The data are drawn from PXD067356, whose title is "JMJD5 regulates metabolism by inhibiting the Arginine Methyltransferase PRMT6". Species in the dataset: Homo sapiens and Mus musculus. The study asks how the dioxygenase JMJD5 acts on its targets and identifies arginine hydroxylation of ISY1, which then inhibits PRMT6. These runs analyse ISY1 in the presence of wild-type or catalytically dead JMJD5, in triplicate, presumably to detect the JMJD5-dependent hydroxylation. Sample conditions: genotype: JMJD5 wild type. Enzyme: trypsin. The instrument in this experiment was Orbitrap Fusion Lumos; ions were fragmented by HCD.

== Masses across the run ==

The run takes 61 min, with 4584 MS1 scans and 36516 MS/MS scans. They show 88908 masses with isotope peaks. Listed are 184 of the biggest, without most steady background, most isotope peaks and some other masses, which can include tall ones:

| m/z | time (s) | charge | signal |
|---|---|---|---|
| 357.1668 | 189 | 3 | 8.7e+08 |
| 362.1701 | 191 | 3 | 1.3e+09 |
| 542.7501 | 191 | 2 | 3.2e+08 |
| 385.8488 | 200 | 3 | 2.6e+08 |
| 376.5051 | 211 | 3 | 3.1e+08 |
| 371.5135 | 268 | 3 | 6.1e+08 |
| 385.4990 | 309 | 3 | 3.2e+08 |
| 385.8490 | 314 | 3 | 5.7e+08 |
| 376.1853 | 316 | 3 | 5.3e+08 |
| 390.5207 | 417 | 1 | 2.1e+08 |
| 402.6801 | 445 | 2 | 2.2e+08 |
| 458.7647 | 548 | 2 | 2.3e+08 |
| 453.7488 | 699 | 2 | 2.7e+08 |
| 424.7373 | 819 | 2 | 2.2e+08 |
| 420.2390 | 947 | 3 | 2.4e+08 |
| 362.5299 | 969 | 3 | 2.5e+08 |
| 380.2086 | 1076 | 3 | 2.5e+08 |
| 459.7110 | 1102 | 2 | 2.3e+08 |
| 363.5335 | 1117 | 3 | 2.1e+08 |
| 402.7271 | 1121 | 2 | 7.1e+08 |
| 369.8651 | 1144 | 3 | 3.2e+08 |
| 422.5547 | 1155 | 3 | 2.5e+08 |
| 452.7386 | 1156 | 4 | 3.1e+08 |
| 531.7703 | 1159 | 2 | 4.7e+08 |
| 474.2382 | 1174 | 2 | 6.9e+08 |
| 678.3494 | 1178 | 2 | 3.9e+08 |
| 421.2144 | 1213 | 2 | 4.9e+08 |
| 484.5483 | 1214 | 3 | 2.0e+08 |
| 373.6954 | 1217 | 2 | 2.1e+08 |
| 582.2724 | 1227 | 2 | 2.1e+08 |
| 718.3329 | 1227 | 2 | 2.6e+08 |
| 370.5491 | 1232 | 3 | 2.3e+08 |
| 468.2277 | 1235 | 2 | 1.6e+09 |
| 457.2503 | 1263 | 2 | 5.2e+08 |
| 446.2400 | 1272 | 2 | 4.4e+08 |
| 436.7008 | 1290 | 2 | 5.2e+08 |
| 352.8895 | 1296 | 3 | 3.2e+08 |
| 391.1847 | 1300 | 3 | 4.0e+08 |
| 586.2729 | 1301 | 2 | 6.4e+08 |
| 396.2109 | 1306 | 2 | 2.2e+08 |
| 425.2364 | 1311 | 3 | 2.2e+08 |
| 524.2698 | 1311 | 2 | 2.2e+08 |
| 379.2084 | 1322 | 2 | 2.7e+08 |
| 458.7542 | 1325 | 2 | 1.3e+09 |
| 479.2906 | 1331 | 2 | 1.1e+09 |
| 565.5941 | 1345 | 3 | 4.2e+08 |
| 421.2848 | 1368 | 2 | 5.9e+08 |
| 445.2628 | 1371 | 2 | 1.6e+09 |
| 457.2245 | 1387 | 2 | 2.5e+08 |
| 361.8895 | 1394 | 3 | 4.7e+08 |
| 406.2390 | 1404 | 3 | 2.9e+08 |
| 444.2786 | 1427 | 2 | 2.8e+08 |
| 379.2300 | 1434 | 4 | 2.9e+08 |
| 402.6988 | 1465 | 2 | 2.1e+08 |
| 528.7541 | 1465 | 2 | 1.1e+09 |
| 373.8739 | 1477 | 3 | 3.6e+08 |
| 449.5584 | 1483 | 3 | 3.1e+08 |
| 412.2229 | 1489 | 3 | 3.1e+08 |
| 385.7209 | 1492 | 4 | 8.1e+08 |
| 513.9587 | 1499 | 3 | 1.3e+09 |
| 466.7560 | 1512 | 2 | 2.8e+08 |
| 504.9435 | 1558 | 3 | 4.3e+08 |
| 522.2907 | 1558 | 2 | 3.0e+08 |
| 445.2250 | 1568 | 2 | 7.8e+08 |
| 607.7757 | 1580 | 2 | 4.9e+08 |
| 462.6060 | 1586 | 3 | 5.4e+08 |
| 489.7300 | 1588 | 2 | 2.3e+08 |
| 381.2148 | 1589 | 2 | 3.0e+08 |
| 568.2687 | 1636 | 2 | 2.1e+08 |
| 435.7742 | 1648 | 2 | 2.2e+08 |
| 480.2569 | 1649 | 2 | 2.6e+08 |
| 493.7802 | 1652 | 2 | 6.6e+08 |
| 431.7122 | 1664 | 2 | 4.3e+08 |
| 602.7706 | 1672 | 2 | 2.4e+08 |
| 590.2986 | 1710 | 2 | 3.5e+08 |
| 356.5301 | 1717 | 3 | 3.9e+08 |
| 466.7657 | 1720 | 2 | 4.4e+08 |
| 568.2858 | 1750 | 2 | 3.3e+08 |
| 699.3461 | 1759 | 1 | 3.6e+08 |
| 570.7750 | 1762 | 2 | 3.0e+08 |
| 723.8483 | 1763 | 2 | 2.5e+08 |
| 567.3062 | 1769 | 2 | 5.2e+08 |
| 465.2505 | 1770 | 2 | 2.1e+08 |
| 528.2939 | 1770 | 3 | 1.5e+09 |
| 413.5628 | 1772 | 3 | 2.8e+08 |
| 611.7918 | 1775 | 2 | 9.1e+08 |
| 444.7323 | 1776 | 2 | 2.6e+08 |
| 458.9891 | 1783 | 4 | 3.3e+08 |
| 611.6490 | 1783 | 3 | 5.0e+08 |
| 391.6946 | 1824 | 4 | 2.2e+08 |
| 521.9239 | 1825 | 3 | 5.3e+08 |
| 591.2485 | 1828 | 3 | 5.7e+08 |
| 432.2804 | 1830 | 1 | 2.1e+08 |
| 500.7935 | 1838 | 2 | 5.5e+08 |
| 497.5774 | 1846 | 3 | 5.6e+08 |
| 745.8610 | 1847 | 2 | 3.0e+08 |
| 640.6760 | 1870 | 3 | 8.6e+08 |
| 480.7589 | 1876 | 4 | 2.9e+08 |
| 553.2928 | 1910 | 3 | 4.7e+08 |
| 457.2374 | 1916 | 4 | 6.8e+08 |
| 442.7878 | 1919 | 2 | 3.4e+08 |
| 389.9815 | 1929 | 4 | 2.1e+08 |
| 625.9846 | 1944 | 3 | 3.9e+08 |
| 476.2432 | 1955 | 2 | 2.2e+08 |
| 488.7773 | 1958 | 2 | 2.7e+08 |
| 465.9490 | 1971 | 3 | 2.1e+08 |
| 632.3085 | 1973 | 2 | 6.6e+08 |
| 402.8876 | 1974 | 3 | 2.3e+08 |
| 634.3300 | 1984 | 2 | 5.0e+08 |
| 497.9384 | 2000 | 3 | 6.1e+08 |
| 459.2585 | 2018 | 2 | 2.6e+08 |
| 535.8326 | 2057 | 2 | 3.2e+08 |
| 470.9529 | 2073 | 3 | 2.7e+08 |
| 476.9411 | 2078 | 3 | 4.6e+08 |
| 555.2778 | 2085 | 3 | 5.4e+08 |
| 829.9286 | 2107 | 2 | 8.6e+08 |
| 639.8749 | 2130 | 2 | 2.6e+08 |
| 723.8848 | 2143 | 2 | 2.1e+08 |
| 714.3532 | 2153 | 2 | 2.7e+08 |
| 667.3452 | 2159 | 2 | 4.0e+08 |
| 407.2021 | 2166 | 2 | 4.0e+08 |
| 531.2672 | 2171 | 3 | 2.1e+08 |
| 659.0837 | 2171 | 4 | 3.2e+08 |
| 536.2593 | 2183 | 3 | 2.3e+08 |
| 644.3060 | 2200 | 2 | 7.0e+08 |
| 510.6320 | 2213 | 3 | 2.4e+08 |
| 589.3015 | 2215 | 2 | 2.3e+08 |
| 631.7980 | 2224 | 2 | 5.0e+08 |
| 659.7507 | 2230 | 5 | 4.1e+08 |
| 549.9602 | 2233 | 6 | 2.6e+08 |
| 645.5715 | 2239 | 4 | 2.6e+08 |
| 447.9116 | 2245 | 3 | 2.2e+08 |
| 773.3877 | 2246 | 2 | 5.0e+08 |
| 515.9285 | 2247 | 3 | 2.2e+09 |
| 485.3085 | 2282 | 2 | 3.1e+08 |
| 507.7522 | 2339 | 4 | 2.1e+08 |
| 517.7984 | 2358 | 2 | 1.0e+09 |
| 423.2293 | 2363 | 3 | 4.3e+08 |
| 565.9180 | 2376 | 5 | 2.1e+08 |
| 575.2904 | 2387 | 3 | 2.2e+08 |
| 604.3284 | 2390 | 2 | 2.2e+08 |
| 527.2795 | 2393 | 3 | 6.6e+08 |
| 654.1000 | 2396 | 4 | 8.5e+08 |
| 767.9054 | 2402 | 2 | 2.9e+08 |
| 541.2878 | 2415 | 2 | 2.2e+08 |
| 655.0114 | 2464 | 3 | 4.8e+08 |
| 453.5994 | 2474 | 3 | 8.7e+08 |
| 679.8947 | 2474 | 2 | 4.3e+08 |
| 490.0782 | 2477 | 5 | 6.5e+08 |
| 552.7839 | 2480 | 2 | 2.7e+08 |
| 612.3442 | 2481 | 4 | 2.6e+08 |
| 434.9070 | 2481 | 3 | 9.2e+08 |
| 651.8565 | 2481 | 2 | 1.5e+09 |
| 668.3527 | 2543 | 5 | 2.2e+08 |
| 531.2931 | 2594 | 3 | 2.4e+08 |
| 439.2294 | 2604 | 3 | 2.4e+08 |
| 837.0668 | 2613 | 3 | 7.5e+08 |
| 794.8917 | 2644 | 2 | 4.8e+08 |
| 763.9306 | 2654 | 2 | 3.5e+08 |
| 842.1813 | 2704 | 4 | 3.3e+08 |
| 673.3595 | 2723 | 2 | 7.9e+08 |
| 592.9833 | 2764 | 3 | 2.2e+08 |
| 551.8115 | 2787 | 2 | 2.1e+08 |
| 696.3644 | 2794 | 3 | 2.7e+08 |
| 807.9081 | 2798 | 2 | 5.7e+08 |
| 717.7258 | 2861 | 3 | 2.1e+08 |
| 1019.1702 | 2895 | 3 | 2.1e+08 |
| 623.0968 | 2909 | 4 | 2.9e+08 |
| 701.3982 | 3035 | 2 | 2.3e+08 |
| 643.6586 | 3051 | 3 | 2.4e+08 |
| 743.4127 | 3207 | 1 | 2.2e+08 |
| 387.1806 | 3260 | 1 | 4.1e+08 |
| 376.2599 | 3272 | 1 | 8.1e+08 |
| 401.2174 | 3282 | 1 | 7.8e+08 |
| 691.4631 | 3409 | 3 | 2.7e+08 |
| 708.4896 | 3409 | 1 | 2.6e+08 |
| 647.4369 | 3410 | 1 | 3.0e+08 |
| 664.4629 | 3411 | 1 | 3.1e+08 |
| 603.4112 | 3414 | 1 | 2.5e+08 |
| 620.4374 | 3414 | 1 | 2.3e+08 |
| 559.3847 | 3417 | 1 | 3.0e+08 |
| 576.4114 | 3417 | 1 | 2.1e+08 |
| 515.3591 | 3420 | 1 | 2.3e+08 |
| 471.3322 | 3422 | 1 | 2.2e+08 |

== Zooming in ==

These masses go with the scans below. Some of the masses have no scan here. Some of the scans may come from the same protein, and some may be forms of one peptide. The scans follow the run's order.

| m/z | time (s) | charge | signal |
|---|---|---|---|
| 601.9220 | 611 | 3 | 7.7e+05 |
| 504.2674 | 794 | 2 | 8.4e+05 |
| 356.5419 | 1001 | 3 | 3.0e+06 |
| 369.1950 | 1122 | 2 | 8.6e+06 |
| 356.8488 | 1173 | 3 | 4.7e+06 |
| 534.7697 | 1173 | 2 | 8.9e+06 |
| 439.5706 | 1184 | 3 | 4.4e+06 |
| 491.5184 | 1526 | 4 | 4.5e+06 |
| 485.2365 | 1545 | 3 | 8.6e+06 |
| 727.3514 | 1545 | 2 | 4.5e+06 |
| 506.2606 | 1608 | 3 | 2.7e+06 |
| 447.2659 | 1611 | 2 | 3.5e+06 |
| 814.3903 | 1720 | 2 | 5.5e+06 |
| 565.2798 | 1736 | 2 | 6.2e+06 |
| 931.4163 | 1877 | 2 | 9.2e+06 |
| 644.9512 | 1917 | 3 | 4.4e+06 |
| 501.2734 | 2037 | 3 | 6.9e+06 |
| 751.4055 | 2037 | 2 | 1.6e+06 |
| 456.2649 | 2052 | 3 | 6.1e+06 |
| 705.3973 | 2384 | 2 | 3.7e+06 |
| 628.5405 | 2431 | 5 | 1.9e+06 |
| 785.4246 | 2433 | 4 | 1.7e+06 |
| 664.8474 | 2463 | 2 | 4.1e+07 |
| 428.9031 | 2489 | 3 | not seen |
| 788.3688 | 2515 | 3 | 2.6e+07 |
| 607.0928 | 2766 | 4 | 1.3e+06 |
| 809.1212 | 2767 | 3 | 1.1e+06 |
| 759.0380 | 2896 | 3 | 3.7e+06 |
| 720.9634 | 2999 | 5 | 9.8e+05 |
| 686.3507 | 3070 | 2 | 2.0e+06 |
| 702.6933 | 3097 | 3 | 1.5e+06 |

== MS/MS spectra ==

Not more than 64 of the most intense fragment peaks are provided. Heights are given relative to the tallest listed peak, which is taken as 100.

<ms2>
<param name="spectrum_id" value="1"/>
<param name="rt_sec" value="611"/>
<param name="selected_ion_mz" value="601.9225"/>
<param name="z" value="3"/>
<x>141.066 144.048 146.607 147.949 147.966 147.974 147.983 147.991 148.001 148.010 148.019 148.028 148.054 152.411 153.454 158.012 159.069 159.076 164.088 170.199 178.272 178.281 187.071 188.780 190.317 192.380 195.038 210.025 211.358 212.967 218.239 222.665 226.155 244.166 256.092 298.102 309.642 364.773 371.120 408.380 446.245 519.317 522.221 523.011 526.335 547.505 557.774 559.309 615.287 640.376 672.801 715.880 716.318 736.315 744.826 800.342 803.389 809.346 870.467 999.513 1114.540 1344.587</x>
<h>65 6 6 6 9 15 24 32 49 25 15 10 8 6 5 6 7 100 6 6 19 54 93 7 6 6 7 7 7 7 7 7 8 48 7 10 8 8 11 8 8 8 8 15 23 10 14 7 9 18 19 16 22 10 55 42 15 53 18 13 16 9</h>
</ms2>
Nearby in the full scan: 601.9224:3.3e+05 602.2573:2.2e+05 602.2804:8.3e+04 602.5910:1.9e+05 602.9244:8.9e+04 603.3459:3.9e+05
Assignments: 244.17 (y2 +PK), 526.34 (y5 +GPK), 640.38 (y6 +N), 870.47 (y8 +TE), 999.51 (y9 +E), 1114.54 (y10 +D), 557.77 (y10^2), 615.29 (y11^2 +D), 1344.59 (y12 +D), 672.80 (y12^2), 716.32 (y13^2 +S), 744.83 (y14^2 +G), 809.35 (y15^2 +E), 187.07 (b2 +GE), 226.16 (y2-H2O), 736.32 (y14-NH3^2), 800.34 (y15-H2O^2), 298.10 (b3-H2O), 159.08 (a2)
Suggested sequence: GEEGSDDDETENGPKPK (prob. 0.99)
From: RNA polymerase-associated protein CTR9 homolog (CTR9, Q6PD62)

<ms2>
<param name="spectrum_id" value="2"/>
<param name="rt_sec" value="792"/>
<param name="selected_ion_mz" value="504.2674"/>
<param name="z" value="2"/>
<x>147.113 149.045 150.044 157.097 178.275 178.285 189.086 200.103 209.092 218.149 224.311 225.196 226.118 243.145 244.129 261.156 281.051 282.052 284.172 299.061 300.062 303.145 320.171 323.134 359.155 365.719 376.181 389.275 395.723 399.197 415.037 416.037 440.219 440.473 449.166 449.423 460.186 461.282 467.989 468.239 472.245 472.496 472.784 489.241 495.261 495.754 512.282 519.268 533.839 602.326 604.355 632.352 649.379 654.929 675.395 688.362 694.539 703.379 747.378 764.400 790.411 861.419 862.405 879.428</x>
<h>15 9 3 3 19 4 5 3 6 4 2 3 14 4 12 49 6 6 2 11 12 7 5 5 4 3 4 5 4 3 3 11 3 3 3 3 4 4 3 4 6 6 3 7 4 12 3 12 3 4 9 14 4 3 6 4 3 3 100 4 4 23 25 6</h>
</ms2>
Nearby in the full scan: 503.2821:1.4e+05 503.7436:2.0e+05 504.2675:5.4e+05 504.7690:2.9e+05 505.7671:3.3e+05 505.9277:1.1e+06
Assignments: 147.11 (y1 +K), 261.16 (y2 +N), 376.18 (y3 +D), 688.36 (y6 +AQL), 320.17 (b2 +YR), 519.27 (b4 +AQ), 632.35 (b5 +L), 747.38 (b6 +D), 861.42 (b7 +N), 243.15 (y2-H2O), 244.13 (y2-NH3), 359.16 (y3-NH3), 472.25 (y4-NH3), 303.15 (b2-NH3), 604.36 (a5), 495.26 (prec-H2O^2), 495.75 (prec-NH3^2), 200.10 (int AQ)
Suggested sequence: YRAQLDNK (prob. 0.99)
From: Signal-induced proliferation-associated 1-like protein 2 (SIPA1L2, Q9P2F8)

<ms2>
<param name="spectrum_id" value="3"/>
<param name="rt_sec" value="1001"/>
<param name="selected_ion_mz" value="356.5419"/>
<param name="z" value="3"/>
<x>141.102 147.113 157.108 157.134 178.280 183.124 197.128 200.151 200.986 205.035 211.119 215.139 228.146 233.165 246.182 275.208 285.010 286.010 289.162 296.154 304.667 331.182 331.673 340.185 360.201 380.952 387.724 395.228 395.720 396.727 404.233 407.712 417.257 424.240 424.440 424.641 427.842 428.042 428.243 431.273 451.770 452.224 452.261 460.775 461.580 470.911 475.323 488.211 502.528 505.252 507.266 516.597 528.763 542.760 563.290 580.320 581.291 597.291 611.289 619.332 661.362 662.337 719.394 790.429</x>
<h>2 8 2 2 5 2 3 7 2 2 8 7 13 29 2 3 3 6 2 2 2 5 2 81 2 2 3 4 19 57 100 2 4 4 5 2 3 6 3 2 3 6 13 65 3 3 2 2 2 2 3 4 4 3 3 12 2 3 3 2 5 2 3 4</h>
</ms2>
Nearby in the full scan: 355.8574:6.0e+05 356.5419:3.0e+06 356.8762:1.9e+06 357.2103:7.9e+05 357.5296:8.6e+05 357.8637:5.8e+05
Assignments: 147.11 (y1 +K), 417.26 (y4 +GGR), 580.32 (y5 +Y), 404.23 (y7^2 +AR), 460.78 (y8^2 +I), 563.29 (y5-NH3), 719.39 (y6-NH3), 360.20 (y6-NH3^2), 790.43 (y7-NH3), 395.72 (y7-NH3^2), 452.26 (y8-NH3^2), 233.17 (a2), 200.15 (int AR-CO), 228.15 (int AR)
Suggested sequence: FIARYGGRK (prob. 0.95)
From: Pre-mRNA-splicing factor SYF1 (XAB2, Q9HCS7)

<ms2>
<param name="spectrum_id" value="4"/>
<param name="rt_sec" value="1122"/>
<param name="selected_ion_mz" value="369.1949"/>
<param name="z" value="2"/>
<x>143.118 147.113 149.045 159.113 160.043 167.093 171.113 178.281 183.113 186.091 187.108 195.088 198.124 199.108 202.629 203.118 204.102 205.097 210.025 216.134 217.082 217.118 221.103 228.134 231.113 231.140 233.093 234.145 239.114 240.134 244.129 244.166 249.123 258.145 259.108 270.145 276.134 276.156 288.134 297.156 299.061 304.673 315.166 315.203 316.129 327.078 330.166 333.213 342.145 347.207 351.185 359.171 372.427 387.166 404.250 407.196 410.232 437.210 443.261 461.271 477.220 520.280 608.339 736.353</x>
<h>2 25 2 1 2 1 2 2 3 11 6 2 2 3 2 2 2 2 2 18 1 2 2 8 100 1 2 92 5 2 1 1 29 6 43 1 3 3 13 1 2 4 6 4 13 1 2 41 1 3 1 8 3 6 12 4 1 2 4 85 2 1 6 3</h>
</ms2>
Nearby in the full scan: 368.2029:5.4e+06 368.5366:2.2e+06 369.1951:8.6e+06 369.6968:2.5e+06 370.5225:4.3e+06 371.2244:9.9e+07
Assignments: 147.11 (y1 +K), 234.15 (y2 +S), 333.21 (y3 +V), 404.25 (y4 +A), 202.63 (y4^2), 461.27 (y5 +G), 231.14 (y5^2), 608.34 (y6 +F), 304.67 (y6^2), 216.13 (y2-H2O), 217.12 (y2-NH3), 315.20 (y3-H2O), 443.26 (y5-H2O), 259.11 (b2-H2O), 316.13 (b3-H2O), 387.17 (b4-H2O), 249.12 (a2), 143.12 (int AV-CO), 159.11 (int VS-CO), 171.11 (int AV), 187.11 (int VS), 205.10 (int FG), 228.13 (int GAV), 240.13 (int AVS-H2O), 258.15 (int AVS), 276.13 (int FGA), 315.17 (int GAVS)
Suggested sequence: EFGAVSK (prob. 0.99)
From: U3 small nucleolar RNA-associated protein 15 homolog (UTP15, Q8TED0)

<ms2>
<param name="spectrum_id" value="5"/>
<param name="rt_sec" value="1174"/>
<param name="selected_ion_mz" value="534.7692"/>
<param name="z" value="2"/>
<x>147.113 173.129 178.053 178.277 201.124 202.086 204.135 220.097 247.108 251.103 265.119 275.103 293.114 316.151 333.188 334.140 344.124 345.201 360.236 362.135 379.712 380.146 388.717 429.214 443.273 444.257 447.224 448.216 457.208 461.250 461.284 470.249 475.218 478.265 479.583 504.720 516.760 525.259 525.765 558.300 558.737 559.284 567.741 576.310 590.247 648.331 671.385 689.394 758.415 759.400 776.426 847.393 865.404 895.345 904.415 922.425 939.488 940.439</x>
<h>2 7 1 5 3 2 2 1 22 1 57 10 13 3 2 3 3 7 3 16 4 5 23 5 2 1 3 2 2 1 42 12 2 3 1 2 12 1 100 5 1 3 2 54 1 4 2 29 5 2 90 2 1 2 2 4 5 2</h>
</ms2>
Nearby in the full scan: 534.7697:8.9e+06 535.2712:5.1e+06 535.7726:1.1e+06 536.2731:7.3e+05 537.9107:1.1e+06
Assignments: 147.11 (y1 +K), 204.14 (y2 +G), 360.24 (y3 +R), 461.28 (y4 +T), 576.31 (y5 +D), 689.39 (y6 +L), 345.20 (y6^2), 776.43 (y7 +S), 388.72 (y7^2), 939.49 (y8 +Y), 470.25 (y8^2), 293.11 (b2 +EY), 380.15 (b3 +S), 865.40 (b7), 922.43 (b8 +G), 443.27 (y4-H2O), 444.26 (y4-NH3), 558.30 (y5-H2O), 559.28 (y5-NH3), 671.39 (y6-H2O), 758.42 (y7-H2O), 759.40 (y7-NH3), 379.71 (y7-H2O^2), 275.10 (b2-H2O), 362.14 (b3-H2O), 475.22 (b4-H2O), 590.25 (b5-H2O), 847.39 (b7-H2O), 904.42 (b8-H2O), 265.12 (a2), 525.77 (prec-H2O^2), 173.13 (int SL-CO), 201.12 (int SL), 251.10 (int YS), 316.15 (int SLD)
Suggested sequence: EYSLDTRGK (prob. 0.99)
From: Superkiller complex protein 8 (SKIC8, Q9GZS3)

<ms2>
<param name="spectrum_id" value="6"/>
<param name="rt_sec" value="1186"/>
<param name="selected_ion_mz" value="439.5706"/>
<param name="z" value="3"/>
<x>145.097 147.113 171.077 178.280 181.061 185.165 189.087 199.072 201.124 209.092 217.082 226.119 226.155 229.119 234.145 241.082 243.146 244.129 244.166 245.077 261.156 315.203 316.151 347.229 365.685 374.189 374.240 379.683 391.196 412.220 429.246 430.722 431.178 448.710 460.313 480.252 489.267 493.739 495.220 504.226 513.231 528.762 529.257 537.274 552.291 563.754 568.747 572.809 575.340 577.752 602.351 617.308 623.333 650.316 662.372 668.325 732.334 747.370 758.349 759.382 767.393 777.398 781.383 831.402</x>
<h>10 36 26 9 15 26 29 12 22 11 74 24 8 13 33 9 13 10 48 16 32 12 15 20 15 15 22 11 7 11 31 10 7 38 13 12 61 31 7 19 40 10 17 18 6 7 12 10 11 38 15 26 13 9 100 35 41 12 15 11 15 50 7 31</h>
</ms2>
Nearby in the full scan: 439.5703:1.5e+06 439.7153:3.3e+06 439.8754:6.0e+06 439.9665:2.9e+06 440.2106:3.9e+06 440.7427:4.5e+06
Assignments: 147.11 (y1 +K), 572.81 (y9^2), 623.33 (y10^2 +T), 379.68 (b6^2), 493.74 (b8^2 +VE), 529.26 (b9^2 +A), 145.10 (a2)
Suggested sequence: ATYREHVEAIK (prob. 0.90)
From: Outer kinetochore KNL1 complex subunit ZWINT (ZWINT, O95229)
Probably mixed in: TDSDIISK, 2+, precursor 439.73. Ions: 217.08 (b2), 234.15 (y2), 347.23 (y3), 460.31 (y4), 575.34 (y5), 662.37 (y6), 777.40 (y7)

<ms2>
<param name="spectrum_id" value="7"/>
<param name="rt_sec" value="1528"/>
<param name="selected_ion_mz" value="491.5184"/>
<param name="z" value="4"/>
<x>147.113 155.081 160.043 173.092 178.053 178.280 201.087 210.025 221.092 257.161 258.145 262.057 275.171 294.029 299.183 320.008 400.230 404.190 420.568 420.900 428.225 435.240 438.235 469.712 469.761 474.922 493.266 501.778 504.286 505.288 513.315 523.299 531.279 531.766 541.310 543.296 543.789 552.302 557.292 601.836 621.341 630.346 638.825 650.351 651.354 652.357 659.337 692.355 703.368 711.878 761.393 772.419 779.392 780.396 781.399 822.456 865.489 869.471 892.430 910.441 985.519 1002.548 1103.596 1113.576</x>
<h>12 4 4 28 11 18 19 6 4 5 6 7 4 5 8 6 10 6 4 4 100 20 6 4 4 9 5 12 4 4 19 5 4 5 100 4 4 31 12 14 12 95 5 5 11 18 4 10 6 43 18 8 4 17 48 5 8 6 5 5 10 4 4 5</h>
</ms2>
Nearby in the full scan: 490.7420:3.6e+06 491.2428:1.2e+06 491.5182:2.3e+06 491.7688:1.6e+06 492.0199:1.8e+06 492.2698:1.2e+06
Assignments: 147.11 (y1 +K), 275.17 (y2 +Q), 438.24 (y3 +Y), 865.49 (y7), 1002.55 (y8 +H), 501.78 (y8^2), 1103.60 (y9 +T), 552.30 (y9^2), 601.84 (y10^2 +V), 630.35 (y11^2 +G), 420.57 (y11^3), 711.88 (y12^2 +Y), 474.92 (y12^3), 299.18 (b3 +RAA), 428.23 (b4 +E), 541.31 (b5 +I), 761.39 (b7 +YG), 257.16 (y2-H2O), 258.15 (y2-NH3), 985.52 (y8-NH3), 493.27 (y8-NH3^2), 543.30 (y9-H2O^2), 543.79 (y9-NH3^2), 621.34 (y11-H2O^2), 703.37 (y12-NH3^2), 523.30 (b5-H2O), 400.23 (a4), 513.32 (a5), 173.09 (int AE-CO), 201.09 (int AE), 221.09 (int YG), 420.90 (y11^3 13C)
Suggested sequence: RAAEIYGVTHTRGIYQK (prob. 0.99)
From: Pre-mRNA-splicing factor SYF1 (XAB2, Q9HCS7)
Probably mixed in: LPLQSEAPK, 2+, precursor 491.78. Ions: 531.28 (y5), 659.34 (y6), 772.42 (y7), 869.47 (y8)

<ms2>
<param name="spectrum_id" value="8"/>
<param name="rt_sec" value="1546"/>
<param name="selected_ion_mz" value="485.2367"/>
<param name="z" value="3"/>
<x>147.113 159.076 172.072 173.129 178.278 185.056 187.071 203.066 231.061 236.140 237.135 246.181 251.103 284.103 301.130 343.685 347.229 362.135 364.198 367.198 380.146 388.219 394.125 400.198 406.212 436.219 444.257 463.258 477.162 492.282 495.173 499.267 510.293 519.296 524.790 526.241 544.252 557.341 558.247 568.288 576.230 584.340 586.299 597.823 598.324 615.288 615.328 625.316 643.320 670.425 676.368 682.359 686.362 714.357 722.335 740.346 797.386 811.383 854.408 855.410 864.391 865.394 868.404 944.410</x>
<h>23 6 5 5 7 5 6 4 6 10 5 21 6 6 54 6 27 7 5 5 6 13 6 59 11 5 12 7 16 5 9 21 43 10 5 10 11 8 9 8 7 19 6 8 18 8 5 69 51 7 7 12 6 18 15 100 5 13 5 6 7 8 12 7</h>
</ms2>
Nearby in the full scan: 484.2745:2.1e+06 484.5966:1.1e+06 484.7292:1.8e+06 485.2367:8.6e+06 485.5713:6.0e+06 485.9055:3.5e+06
Assignments: 147.11 (y1 +K), 246.18 (y2 +V), 347.23 (y3 +T), 510.29 (y4 +Y), 625.32 (y5 +D), 740.35 (y6 +D), 811.38 (y7 +A), 868.40 (y8 +G), 301.13 (b2 +YH), 400.20 (b3 +V), 499.27 (b4 +V), 586.30 (b5 +S), 643.32 (b6 +G), 714.36 (b7 +A), 944.41 (b9 +DD), 492.28 (y4-H2O), 722.34 (y6-H2O), 568.29 (b5-H2O), 615.33 (a6), 686.36 (a7), 159.08 (int AD-CO), 187.07 (int AD), 203.07 (int DD-CO), 231.06 (int DD), 237.14 (int HV), 362.14 (int DYT-H2O), 380.15 (int DYT), 394.13 (int DDY), 495.17 (int DDYT)
Suggested sequence: YHVVSGADDYTVK (prob. 0.99)
From: U3 small nucleolar RNA-associated protein 15 homolog (UTP15, Q8TED0)

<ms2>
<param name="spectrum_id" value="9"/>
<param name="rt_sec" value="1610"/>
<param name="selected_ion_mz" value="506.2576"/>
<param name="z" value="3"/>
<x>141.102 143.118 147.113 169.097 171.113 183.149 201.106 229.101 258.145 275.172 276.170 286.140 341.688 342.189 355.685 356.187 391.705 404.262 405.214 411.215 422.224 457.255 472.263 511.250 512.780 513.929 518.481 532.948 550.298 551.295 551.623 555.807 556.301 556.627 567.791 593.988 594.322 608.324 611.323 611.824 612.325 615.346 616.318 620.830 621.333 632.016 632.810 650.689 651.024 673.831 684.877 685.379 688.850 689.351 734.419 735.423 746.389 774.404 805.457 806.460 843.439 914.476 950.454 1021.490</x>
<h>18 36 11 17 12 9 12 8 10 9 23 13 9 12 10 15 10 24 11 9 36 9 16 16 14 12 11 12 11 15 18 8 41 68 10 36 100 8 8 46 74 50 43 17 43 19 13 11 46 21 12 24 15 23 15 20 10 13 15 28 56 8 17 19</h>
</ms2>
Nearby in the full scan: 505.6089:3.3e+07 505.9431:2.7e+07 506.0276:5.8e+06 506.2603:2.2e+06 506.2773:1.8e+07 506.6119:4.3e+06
Assignments: 147.11 (y1 +K), 275.17 (y2 +Q), 950.45 (y8), 1021.49 (y9 +A), 511.25 (y9^2), 567.79 (y10^2 +L), 616.32 (y11^2 +P), 411.22 (y11^3), 673.83 (y12^2 +D), 171.11 (b2 +GL), 286.14 (b3 +D), 143.12 (a2), 258.15 (a3)
Suggested sequence: GLDPLASEDTSRQK (prob. 0.99)
From: Outer kinetochore KNL1 complex subunit ZWINT (ZWINT, O95229)
Probably mixed in: FKEPAHALAFQQK, 3+, precursor 505.61. Ions: 276.17 (b2), 405.21 (b3), 550.30 (y4), 621.33 (y5), 734.42 (y6), 805.46 (y7)

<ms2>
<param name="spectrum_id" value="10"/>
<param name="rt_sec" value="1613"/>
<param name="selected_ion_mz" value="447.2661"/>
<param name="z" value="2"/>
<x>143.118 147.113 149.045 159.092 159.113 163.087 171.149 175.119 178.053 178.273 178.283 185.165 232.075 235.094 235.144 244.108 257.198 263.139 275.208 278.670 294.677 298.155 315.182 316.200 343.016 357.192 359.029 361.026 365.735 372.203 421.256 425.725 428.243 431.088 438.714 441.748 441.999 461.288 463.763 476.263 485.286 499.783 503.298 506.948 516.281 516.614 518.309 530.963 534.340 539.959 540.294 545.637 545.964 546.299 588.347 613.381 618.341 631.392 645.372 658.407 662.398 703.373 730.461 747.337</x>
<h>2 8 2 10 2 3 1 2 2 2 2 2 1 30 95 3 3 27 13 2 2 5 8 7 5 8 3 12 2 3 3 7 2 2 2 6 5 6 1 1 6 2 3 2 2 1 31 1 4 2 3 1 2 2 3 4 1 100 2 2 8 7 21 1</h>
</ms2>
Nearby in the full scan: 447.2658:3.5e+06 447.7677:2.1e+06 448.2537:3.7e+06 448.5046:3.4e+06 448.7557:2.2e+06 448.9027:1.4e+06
Assignments: 147.11 (y1 +K), 275.21 (y2 +K), 461.29 (y3 +W), 518.31 (y4 +G), 631.39 (y5 +I), 316.20 (y5^2), 730.46 (y6 +V), 365.74 (y6^2), 263.14 (b2 +YV), 257.20 (y2-H2O), 235.14 (a2), 244.11 (int GW), 315.18 (int WK), 357.19 (int IGW), 372.20 (int GWK), 485.29 (int IGWK), 159.09 (imm(W))
Suggested sequence: YVIGWKK (prob. 0.99)
From: Signal-induced proliferation-associated 1-like protein 2 (SIPA1L2, Q9P2F8)

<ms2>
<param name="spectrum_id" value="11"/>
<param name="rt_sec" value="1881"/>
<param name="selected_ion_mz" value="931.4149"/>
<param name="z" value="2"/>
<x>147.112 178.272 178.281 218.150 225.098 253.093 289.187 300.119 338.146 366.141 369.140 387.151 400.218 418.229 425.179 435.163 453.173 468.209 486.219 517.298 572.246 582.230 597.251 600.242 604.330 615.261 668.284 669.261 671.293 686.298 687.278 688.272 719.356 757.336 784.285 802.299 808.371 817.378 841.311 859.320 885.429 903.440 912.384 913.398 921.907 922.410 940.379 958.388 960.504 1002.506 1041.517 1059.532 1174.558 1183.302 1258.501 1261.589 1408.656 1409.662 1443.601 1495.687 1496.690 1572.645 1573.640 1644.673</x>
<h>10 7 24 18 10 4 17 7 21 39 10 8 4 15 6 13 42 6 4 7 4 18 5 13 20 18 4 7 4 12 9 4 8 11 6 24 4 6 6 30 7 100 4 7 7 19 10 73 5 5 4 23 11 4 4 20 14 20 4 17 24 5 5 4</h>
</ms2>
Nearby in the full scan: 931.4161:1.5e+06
Assignments: 147.11 (y1 +K), 218.15 (y2 +A), 289.19 (y3 +A), 418.23 (y4 +E), 517.30 (y5 +V), 604.33 (y6 +S), 719.36 (y7 +D), 903.44 (y9 +PS), 1002.51 (y10 +V), 1059.53 (y11 +G), 1174.56 (y12 +D), 1261.59 (y13 +S), 1408.66 (y14 +F), 1495.69 (y15 +S), 688.27 (b6), 1258.50 (b12), 1573.64 (b15 +SVE), 1644.67 (b16 +A), 400.22 (y4-H2O), 885.43 (y9-H2O), 1041.52 (y11-H2O), 808.37 (y16-NH3^2), 922.41 (prec-H2O^2), 300.12 (int PSD), 387.15 (int PSDS), 486.22 (int PSDSV), 615.26 (int PSDSVE), 1409.66 (y14 13C), 1496.69 (y15 13C)
Suggested sequence: (+43.01)-ADHSFSDGVPSDSVEAAK (prob. 0.80)
From: Nucleosome assembly protein 1-like 4 (NAP1L4, Q99733), if the peptide is right

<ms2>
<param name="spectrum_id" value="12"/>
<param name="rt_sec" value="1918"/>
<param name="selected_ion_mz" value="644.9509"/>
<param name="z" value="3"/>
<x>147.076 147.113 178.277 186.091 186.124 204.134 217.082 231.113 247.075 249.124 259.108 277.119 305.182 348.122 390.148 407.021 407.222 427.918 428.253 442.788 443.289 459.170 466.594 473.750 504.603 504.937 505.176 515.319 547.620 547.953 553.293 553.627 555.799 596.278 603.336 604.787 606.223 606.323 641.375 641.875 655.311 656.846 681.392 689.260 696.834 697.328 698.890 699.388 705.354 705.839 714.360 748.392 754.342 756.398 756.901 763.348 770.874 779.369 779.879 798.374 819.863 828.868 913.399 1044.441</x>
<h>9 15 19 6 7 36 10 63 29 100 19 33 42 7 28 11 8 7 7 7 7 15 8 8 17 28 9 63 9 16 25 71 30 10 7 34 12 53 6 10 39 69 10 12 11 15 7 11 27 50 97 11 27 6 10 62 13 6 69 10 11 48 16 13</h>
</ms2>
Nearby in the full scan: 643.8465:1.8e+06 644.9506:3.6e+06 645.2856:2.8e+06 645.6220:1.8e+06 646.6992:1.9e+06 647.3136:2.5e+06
Assignments: 147.11 (y1 +K), 204.13 (y2 +G), 305.18 (y3 +T), 515.32 (y5 +PL), 779.37 (y7 +PS(+79.97)), 604.79 (y11^2), 655.31 (y12^2 +T), 705.84 (y13^2 +T), 763.35 (y14^2 +D), 828.87 (y15^2 +M), 277.12 (b2 +EF), 186.12 (y2-H2O), 681.39 (y7-H3PO4), 555.80 (y11-H3PO4^2), 596.28 (y11-NH3^2), 606.32 (y12-H3PO4^2), 656.85 (y13-H3PO4^2), 696.83 (y13-H2O^2), 697.33 (y13-NH3^2), 714.36 (y14-H3PO4^2), 754.34 (y14-H2O^2), 779.88 (y15-H3PO4^2), 819.86 (y15-H2O^2), 259.11 (b2-H2O), 390.15 (b3-H2O), 505.18 (b4-H2O), 606.22 (b5-H2O), 249.12 (a2), 217.08 (int DT), 247.08 (int MD), 348.12 (int MDT)
Suggested sequence: EFMDTTGERSPS(+79.97)PLTGK (prob. 0.85); alternatively EFMDTTGERS(+79.97)PSPLTGK (prob. 0.10)
Localization is not certain.
From: Signal-induced proliferation-associated 1-like protein 2 (SIPA1L2, Q9P2F8)

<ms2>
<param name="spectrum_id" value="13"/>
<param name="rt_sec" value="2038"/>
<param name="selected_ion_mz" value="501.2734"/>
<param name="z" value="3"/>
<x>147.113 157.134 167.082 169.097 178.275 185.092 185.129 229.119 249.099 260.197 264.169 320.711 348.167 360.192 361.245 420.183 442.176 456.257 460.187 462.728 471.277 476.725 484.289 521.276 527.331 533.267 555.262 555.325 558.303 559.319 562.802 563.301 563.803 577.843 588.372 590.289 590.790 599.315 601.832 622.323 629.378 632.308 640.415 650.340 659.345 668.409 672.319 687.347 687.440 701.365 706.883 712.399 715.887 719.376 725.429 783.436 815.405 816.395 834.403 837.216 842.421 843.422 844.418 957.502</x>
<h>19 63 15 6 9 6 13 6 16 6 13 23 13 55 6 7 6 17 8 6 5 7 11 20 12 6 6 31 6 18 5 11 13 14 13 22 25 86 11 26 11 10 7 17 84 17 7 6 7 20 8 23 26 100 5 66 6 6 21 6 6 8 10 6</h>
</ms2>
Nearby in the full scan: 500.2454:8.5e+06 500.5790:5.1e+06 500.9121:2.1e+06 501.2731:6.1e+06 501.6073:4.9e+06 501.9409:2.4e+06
Assignments: 147.11 (y1 +K), 260.20 (y2 +I), 361.25 (y3 +T), 521.28 (y4 +C(+57.02)), 622.32 (y5 +T), 719.38 (y6 +P), 360.19 (y6^2), 834.40 (y7 +D), 601.83 (y10^2 +RVL), 659.35 (y11^2 +D), 715.89 (y12^2 +L), 185.13 (b2 +AL), 456.26 (b4 +DR), 555.33 (b5 +V), 668.41 (b6 +L), 783.44 (b7 +D), 701.37 (y6-H2O), 816.40 (y7-H2O), 650.34 (y11-H2O^2), 706.88 (y12-H2O^2), 157.13 (a2), 527.33 (a5), 640.42 (a6), 229.12 (int LD), 460.19 (int PTC(+57.02)T), 484.29 (int LDRV)
Suggested sequence: ALDRVLDPTC(+57.02)TIK (prob. 0.99)
From: U3 small nucleolar RNA-associated protein 15 homolog (UTP15, Q8TED0)

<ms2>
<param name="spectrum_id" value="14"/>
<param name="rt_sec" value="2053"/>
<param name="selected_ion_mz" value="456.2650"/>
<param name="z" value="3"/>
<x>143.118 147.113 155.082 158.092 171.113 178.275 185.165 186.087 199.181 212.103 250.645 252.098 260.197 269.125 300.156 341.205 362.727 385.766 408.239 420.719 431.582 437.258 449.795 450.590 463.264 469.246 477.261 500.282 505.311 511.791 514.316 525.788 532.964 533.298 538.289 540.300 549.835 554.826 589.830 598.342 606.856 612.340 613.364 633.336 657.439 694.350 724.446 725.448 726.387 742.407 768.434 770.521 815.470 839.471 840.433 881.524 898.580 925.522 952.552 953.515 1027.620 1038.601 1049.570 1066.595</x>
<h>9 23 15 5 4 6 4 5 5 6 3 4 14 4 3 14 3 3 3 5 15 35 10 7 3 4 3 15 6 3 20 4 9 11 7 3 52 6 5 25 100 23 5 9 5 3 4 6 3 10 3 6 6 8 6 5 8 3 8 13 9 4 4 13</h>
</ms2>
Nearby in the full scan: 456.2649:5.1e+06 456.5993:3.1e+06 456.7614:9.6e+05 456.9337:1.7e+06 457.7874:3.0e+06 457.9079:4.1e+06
Assignments: 147.11 (y1 +K), 260.20 (y2 +L), 657.44 (y5 +RQL), 770.52 (y6 +L), 385.77 (y6^2), 898.58 (y7 +Q), 449.80 (y7^2), 1027.62 (y8 +E), 514.32 (y8^2), 549.84 (y9^2 +A), 606.86 (y10^2 +N), 437.26 (y11^3 +P), 155.08 (b2 +GP), 269.13 (b3 +N), 505.31 (y8-H2O^2), 598.34 (y10-NH3^2), 252.10 (b3-NH3), 450.59 (prec-NH3^3), 158.09 (int NA-CO), 186.09 (int NA), 212.10 (int PN)
Suggested sequence: GPNAEQLRQLLK (prob. 0.99)
From: Serine/threonine-protein phosphatase 6 regulatory subunit 1 (PPP6R1, Q9UPN7)

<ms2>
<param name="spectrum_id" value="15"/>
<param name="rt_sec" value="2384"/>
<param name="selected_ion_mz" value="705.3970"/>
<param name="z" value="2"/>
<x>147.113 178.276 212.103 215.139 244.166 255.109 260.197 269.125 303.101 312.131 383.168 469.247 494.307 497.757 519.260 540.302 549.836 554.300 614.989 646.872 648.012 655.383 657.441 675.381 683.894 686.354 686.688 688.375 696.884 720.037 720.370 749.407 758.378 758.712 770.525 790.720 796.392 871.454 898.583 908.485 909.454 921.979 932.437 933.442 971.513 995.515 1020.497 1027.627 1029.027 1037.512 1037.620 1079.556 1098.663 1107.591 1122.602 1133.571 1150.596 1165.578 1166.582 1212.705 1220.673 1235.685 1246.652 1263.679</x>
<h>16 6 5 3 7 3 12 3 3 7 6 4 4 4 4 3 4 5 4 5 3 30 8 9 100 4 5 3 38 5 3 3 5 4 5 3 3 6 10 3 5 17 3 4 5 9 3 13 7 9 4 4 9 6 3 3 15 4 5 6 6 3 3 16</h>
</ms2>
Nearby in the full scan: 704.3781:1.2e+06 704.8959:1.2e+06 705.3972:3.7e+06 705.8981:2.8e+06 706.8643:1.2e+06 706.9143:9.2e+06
Compared with scan 14, this peptide measures about 43.01 Da heavier. Recurring here: scan 14's y1, y2, y5, y6, y7, y8 and y9^2. Moved by the same mass: that scan's b3 to 312.13.
Assignments: 147.11 (y1 +K), 260.20 (y2 +L), 657.44 (y5 +RQL), 770.53 (y6 +L), 898.58 (y7 +Q), 1027.63 (y8 +E), 1098.66 (y9 +A), 549.84 (y9^2), 1212.71 (y10 +N), 655.38 (y11^2 +P), 312.13 (b3 +(+43.01)-GPN), 383.17 (b4 +A), 909.45 (b8), 1037.51 (b9 +Q), 519.26 (b9^2), 1150.60 (b10 +L), 1263.68 (b11 +L), 646.87 (y11-NH3^2), 1133.57 (b10-NH3), 1246.65 (b11-NH3), 1122.60 (a10), 1235.69 (a11), 696.88 (prec-NH3^2), 212.10 (int PN)
Suggested sequence: (+43.01)-GPNAEQLRQLLK (prob. 0.90)
From: Serine/threonine-protein phosphatase 6 regulatory subunit 1 (PPP6R1, Q9UPN7)

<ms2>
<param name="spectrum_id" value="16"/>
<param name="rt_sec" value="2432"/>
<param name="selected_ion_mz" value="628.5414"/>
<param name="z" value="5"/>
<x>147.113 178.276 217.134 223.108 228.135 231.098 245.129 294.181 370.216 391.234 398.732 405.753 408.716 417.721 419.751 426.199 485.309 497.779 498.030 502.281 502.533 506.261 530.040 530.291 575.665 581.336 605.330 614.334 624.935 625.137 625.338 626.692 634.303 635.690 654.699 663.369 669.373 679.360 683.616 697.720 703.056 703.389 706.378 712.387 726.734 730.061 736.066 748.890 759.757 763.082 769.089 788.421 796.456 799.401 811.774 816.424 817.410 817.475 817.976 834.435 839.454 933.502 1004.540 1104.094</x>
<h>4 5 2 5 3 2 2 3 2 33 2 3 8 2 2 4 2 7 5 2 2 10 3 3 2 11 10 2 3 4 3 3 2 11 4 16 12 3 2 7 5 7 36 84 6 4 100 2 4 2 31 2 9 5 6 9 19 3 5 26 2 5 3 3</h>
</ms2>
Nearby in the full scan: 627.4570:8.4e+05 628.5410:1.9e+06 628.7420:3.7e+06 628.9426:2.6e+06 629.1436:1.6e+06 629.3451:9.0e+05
Assignments: 147.11 (y1 +K), 294.18 (y2 +F), 391.23 (y3 +P), 506.26 (y4 +D), 605.33 (y5 +V), 706.38 (y6 +T), 834.44 (y7 +Q), 417.72 (y7^2), 933.50 (y8 +V), 1004.54 (y9 +A), 581.34 (b15^3), 635.69 (b16^3 +Y), 669.37 (b17^3 +T), 712.39 (b18^3 +E), 736.07 (b19^3 +A), 769.09 (b20^3 +V), 811.77 (b21^3 +Q), 816.42 (y7-H2O), 817.41 (y7-NH3), 408.72 (y7-H2O^2), 624.94 (prec-H2O^5), 625.14 (prec-NH3^5), 217.13 (int PF-CO), 228.14 (int IN), 231.10 (int TE), 245.13 (int PF), 625.34 (prec-NH3^5 13C)
Suggested sequence: RVALHQGRPREIINTYTEAVQTVDPFK (prob. 0.90)
From: Pre-mRNA-splicing factor SYF1 (XAB2, Q9HCS7)

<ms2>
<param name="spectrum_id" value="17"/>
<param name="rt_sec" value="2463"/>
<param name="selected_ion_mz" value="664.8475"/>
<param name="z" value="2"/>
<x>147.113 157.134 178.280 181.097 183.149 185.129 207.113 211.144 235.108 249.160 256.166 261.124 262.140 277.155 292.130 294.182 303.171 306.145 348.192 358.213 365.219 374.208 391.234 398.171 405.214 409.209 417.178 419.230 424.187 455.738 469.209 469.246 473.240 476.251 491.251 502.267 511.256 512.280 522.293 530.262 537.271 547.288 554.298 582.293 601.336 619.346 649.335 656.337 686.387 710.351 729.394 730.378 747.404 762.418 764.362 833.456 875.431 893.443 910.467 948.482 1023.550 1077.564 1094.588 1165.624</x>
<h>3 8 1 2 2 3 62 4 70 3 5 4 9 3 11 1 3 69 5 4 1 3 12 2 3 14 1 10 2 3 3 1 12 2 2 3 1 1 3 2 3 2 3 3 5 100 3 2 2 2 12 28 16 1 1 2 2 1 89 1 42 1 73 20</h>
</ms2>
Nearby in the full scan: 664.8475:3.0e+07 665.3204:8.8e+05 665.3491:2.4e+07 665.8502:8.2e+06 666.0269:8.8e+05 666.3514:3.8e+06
Assignments: 147.11 (y1 +K), 262.14 (y2 +D), 409.21 (y3 +F), 522.29 (y4 +L), 619.35 (y5 +P), 747.40 (y6 +Q), 374.21 (y6^2), 910.47 (y7 +Y), 455.74 (y7^2), 1023.55 (y8 +L), 512.28 (y8^2), 1094.59 (y9 +A), 1165.62 (y10 +A), 235.11 (b2 +YA), 306.15 (b3 +A), 419.23 (b4 +L), 582.29 (b5 +Y), 710.35 (b6 +Q), 601.34 (y5-H2O), 729.39 (y6-H2O), 730.38 (y6-NH3), 893.44 (y7-NH3), 1077.56 (y9-NH3), 207.11 (a2), 391.23 (a4), 554.30 (a5), 656.34 (prec-NH3^2), 157.13 (int AL-CO), 183.15 (int PL-CO), 185.13 (int AL), 211.14 (int PL), 249.16 (int LY-CO), 256.17 (int AAL), 277.16 (int LY), 292.13 (int YQ), 348.19 (int ALY), 358.21 (int PLF), 405.21 (int LYQ), 473.24 (int PLFD), 476.25 (int ALYQ), 502.27 (int LYQP)
Suggested sequence: YAALYQPLFDK (prob. 0.99)
From: Nucleosome assembly protein 1-like 4 (NAP1L4, Q99733)

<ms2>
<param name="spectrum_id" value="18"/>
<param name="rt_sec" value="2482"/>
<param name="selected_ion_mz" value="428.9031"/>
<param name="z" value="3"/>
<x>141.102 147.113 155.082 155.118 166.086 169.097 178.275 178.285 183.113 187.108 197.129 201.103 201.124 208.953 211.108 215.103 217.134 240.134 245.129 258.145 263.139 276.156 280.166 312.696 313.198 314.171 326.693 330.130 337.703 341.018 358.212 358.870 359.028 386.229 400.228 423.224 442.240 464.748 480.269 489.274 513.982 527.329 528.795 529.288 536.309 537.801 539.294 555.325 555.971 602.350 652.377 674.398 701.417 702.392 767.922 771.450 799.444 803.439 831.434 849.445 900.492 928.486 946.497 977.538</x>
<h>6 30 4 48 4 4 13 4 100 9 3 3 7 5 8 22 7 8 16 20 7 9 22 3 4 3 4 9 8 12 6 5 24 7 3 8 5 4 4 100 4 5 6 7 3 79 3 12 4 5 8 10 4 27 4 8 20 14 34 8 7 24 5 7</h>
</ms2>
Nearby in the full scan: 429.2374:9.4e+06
Assignments: none made
Suggested sequence: no confident match

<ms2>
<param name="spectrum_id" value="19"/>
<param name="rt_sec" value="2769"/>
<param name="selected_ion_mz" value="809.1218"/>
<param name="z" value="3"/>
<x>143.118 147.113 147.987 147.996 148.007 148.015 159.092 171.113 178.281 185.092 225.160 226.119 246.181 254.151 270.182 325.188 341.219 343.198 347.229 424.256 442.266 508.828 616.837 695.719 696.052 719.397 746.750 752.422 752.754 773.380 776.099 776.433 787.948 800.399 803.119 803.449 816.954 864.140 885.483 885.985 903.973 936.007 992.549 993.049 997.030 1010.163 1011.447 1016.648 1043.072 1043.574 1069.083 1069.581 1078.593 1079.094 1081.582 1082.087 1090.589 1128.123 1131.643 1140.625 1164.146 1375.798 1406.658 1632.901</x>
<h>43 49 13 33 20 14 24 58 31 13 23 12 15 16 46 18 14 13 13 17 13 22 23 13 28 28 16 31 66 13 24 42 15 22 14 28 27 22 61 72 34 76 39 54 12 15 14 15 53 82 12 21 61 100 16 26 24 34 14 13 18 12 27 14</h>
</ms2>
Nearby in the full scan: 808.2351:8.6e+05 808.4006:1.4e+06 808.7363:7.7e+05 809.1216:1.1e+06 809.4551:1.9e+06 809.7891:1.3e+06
Assignments: 147.11 (y1 +K), 246.18 (y2 +V), 347.23 (y3 +T), 1016.65 (y9), 508.83 (y9^2), 1375.80 (y12 +MID), 1632.90 (y14 +EQ), 816.95 (y14^2), 885.48 (y15^2 +H), 936.01 (y16^2 +T), 992.55 (y17^2 +L), 1043.07 (y18^2 +T), 1078.59 (y19^2 +A), 719.40 (y19^3), 1128.12 (y20^2 +V), 752.42 (y20^3), 776.10 (y21^3 +A), 171.11 (b2 +VA), 270.18 (b3 +V), 341.22 (b4 +A), 442.27 (b5 +T), 1090.59 (b20^2), 1069.58 (y19-H2O^2), 424.26 (b5-H2O), 1081.58 (b20-H2O^2), 1082.09 (b20-NH3^2), 143.12 (a2), 803.12 (prec-H2O^3), 803.45 (prec-NH3^3), 343.20 (int AVAT), 752.75 (y20^3 13C), 776.43 (y21^3 13C), 885.99 (y15^2 13C), 993.05 (y17^2 13C), 1043.57 (y18^2 13C), 1079.09 (y19^2 13C)
Suggested sequence: VAVATLTHEQMIDLLRTSVTVK (prob. 0.99)
From: Signal-induced proliferation-associated 1-like protein 2 (SIPA1L2, Q9P2F8)

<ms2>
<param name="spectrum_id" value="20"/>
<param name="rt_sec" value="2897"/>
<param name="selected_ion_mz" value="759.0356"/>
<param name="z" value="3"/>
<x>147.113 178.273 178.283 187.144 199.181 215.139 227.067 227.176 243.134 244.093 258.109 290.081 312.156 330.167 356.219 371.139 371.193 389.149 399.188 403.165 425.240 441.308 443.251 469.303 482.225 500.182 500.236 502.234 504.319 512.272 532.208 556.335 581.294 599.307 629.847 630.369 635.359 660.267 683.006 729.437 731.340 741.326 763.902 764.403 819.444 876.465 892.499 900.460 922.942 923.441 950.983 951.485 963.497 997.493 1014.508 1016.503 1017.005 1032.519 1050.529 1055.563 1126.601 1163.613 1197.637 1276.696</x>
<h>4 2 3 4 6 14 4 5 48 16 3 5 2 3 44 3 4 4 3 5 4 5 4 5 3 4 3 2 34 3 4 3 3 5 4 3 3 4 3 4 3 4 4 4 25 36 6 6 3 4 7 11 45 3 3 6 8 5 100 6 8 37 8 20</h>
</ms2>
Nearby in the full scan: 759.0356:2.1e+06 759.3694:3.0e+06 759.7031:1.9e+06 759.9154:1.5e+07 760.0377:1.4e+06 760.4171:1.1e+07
Assignments: 147.11 (y1 +K), 630.37 (y5), 729.44 (y6 +V), 892.50 (y7 +Y), 1055.56 (y8 +Y), 1126.60 (y9 +A), 1197.64 (y10 +A), 763.90 (y13^2 +DTL), 900.46 (y15^2 +C(+57.02)L), 950.98 (y16^2 +T), 1016.50 (y17^2 +M), 244.09 (b2 +DQ), 227.07 (b2-NH3), 764.40 (y13^2 13C), 951.49 (y16^2 13C), 1017.01 (y17^2 13C)
Suggested sequence: DQMTC(+57.02)LDTLAAYYVQQARK (prob. 0.90)
From: RNA polymerase-associated protein CTR9 homolog (CTR9, Q6PD62)
Probably mixed in: LELLSSGPSMPFIK, 2+, precursor 759.92. Ions: 243.13 (b2), 356.22 (b3), 469.30 (b4), 504.32 (y4), 556.34 (b5), 635.36 (y5), 819.44 (y7), 876.47 (y8), 963.50 (y9), 1050.53 (y10), 1163.61 (y11), 1276.70 (y12)

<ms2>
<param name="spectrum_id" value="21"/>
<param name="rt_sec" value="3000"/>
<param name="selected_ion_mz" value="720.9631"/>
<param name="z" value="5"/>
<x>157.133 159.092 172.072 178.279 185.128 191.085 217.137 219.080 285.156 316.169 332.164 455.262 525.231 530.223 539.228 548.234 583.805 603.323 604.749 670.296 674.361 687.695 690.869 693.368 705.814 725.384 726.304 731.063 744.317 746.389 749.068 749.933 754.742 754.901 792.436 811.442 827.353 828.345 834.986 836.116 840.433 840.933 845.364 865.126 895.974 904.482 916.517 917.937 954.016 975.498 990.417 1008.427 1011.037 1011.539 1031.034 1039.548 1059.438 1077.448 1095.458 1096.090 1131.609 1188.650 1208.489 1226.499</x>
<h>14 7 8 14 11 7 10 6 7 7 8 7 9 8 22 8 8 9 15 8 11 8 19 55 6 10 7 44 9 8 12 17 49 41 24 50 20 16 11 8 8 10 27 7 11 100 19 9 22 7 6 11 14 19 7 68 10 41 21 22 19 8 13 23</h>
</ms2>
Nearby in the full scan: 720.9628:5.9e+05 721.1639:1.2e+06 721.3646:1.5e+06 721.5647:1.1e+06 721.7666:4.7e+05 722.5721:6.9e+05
Assignments: 583.81 (y9^2), 690.87 (y11^2 +TL), 754.90 (y12^2 +Q), 811.44 (y13^2 +L), 904.48 (y14^2 +W), 603.32 (y14^3), 954.02 (y15^2 +V), 1011.04 (y16^2 +N), 674.36 (y16^3), 1039.55 (y17^2 +G), 693.37 (y17^3), 1096.09 (y18^2 +L), 731.06 (y18^3), 1131.61 (y19^2 +A), 754.74 (y19^3), 792.44 (y20^3 +L), 836.12 (y21^3 +M), 865.13 (y22^3 +S), 744.32 (b7), 845.36 (b8 +T), 1008.43 (b9 +Y), 1095.46 (b10 +S), 1226.50 (b11 +M), 1011.54 (y8-H2O), 746.39 (y12-NH3^2), 895.97 (y14-NH3^2), 1031.03 (y17-NH3^2), 525.23 (b5-NH3), 726.30 (b7-H2O), 827.35 (b8-H2O), 828.35 (b8-NH3), 990.42 (b9-H2O), 1077.45 (b10-H2O), 1208.49 (b11-H2O), 285.16 (a3), 157.13 (int LA-CO), 172.07 (int GN), 185.13 (int LA), 191.09 (int SM-CO), 219.08 (int SM), 316.17 (int MLA), 332.16 (int SML), 159.09 (imm(W))
Suggested sequence: QPSTQSDTYSMLALGNVWLQTLHQPTRDREK (prob. 0.90); alternatively PQSTQSDTYSMLALGNVWLQTLHQPTRDREK (prob. 0.05)
The order of two neighbouring residues is in doubt.
From: RNA polymerase-associated protein CTR9 homolog (CTR9, Q6PD62)

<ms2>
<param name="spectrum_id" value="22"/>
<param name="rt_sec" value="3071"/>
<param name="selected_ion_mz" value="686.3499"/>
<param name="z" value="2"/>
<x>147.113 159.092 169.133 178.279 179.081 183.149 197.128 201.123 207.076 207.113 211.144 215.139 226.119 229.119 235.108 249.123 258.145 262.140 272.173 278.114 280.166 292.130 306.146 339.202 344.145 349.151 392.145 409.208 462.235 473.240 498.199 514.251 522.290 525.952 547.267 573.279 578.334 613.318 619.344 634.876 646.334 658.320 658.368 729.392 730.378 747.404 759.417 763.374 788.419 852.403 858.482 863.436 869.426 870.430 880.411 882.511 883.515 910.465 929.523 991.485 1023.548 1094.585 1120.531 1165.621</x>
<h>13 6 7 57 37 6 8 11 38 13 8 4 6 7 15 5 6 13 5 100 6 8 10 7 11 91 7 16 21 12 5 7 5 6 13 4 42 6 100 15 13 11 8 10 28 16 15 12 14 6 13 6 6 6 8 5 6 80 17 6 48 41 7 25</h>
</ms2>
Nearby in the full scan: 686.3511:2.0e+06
Against scan 17, the neutral mass is about 43.00 Da heavier. Recurring here: that scan's y3, y4, y5, y6, y7, y8, y9 and y10. Moved by the same mass: that scan's b2 to 278.11, b3 to 349.15, b4 to 462.24.
Assignments: 147.11 (y1 +K), 262.14 (y2 +D), 409.21 (y3 +F), 522.29 (y4 +L), 619.34 (y5 +P), 747.40 (y6 +Q), 910.47 (y7 +Y), 1023.55 (y8 +L), 1094.59 (y9 +A), 1165.62 (y10 +A), 207.08 (b1 +(+43.01)-Y), 278.11 (b2 +A), 349.15 (b3 +A), 462.24 (b4 +L), 729.39 (y6-H2O), 730.38 (y6-NH3), 179.08 (a1), 183.15 (int PL-CO), 211.14 (int PL), 226.12 (int QP), 292.13 (int YQ), 339.20 (int QPL), 473.24 (int PLFD)
Suggested sequence: (+43.01)-YAALYQPLFDK (prob. 0.90)
From: Nucleosome assembly protein 1-like 4 (NAP1L4, Q99733)

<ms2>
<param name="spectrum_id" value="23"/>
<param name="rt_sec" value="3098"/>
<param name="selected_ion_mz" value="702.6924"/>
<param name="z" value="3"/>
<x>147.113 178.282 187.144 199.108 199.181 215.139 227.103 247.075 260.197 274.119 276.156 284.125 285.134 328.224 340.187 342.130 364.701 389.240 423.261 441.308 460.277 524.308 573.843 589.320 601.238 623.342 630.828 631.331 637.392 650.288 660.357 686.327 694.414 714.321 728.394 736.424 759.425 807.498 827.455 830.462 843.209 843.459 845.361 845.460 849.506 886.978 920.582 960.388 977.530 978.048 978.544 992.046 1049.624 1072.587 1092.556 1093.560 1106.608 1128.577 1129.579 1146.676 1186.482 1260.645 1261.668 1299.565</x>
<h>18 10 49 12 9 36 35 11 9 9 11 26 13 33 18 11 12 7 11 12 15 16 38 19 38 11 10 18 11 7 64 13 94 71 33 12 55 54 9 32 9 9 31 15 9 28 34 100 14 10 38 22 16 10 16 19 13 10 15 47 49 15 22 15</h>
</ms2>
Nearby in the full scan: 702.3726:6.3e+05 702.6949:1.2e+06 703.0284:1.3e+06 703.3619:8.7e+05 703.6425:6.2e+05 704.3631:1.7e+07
Assignments: 147.11 (y1 +K), 260.20 (y2 +I), 423.26 (y3 +Y), 524.31 (y4 +T), 637.39 (y5 +L), 694.41 (y6 +G), 807.50 (y7 +L), 920.58 (y8 +L), 1049.62 (y9 +E), 1146.68 (y10 +P), 573.84 (y10^2), 285.13 (b2 +HF), 601.24 (b6), 714.32 (b7 +L), 845.36 (b8 +M), 960.39 (b9 +D), 1186.48 (b11 +PE), 1299.57 (b12 +L), 650.29 (b12^2), 686.33 (a7), 187.14 (int LT-CO), 199.11 (int PE-CO), 215.14 (int LT), 227.10 (int PE), 247.08 (int MD), 340.19 (int PEL), 342.13 (int DPE)
Suggested sequence: HFGSGDLMDPELLGLTYIK (prob. 0.99)
From: Signal-induced proliferation-associated 1-like protein 2 (SIPA1L2, Q9P2F8)

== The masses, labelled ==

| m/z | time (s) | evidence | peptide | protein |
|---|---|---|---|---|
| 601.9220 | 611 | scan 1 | GEEGSDDDETENGPKPK | CTR9 |
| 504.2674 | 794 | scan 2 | YRAQLDNK | SIPA1L2 |
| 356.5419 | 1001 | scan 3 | FIARYGGRK | XAB2 |
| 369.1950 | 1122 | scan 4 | EFGAVSK | UTP15 |
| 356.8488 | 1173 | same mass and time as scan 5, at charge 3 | EYSLDTRGK | SKIC8 |
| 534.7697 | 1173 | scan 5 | EYSLDTRGK | SKIC8 |
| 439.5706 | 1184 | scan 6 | ATYREHVEAIK | ZWINT |
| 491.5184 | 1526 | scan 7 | RAAEIYGVTHTRGIYQK | XAB2 |
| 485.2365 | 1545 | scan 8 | YHVVSGADDYTVK | UTP15 |
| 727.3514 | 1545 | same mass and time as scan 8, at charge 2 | YHVVSGADDYTVK | UTP15 |
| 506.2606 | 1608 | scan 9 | GLDPLASEDTSRQK | ZWINT |
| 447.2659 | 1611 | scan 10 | YVIGWKK | SIPA1L2 |
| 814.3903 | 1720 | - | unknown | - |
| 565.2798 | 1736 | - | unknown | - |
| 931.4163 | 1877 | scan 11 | (+43.01)-ADHSFSDGVPSDSVEAAK (uncertain) | NAP1L4, if the peptide is right |
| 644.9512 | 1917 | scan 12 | EFMDTTGERSPS(+79.97)PLTGK (site uncertain) | SIPA1L2 |
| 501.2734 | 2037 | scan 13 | ALDRVLDPTC(+57.02)TIK | UTP15 |
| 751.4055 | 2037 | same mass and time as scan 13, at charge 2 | ALDRVLDPTC(+57.02)TIK | UTP15 |
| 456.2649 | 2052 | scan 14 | GPNAEQLRQLLK | PPP6R1 |
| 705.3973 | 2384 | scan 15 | (+43.01)-GPNAEQLRQLLK | PPP6R1 |
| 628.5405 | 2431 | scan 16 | RVALHQGRPREIINTYTEAVQTVDPFK | XAB2 |
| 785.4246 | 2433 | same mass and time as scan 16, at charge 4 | RVALHQGRPREIINTYTEAVQTVDPFK | XAB2 |
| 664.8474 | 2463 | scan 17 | YAALYQPLFDK | NAP1L4 |
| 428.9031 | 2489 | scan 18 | unknown | - |
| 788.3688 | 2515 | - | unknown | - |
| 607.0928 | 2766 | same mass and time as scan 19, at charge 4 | VAVATLTHEQMIDLLRTSVTVK | SIPA1L2 |
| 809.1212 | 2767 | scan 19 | VAVATLTHEQMIDLLRTSVTVK | SIPA1L2 |
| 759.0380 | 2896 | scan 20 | DQMTC(+57.02)LDTLAAYYVQQARK | CTR9 |
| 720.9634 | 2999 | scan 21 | QPSTQSDTYSMLALGNVWLQTLHQPTRDREK | CTR9 |
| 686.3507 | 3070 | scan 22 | (+43.01)-YAALYQPLFDK | NAP1L4 |
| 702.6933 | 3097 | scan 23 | HFGSGDLMDPELLGLTYIK | SIPA1L2 |

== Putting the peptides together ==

- Scans 1, 20 and 21: 3 peptides of RNA polymerase-associated protein CTR9 homolog (CTR9, Q6PD62). These scans cover residues 81-99, 594-624 and 966-982 of its 1173 residues.
- Scans 2, 10, 12, 19 and 23: 5 peptides of Signal-induced proliferation-associated 1-like protein 2 (SIPA1L2, Q9P2F8). These scans cover residues 653-660, 997-1018, 1241-1259, 1396-1402 and 1641-1657 of its 1722 residues.
- Scans 3, 7 and 16: 3 peptides of Pre-mRNA-splicing factor SYF1 (XAB2, Q9HCS7). These scans cover residues 363-389, 564-572 and 638-654 of its 855 residues.
- Scans 4, 8 and 13: 3 peptides of U3 small nucleolar RNA-associated protein 15 homolog (UTP15, Q8TED0). These scans cover residues 37-43, 135-147 and 376-388 of its 518 residues.
- Scans 6 and 9: 2 peptides of Outer kinetochore KNL1 complex subunit ZWINT (ZWINT, O95229). These scans cover residues 75-88 and 101-111 of its 277 residues.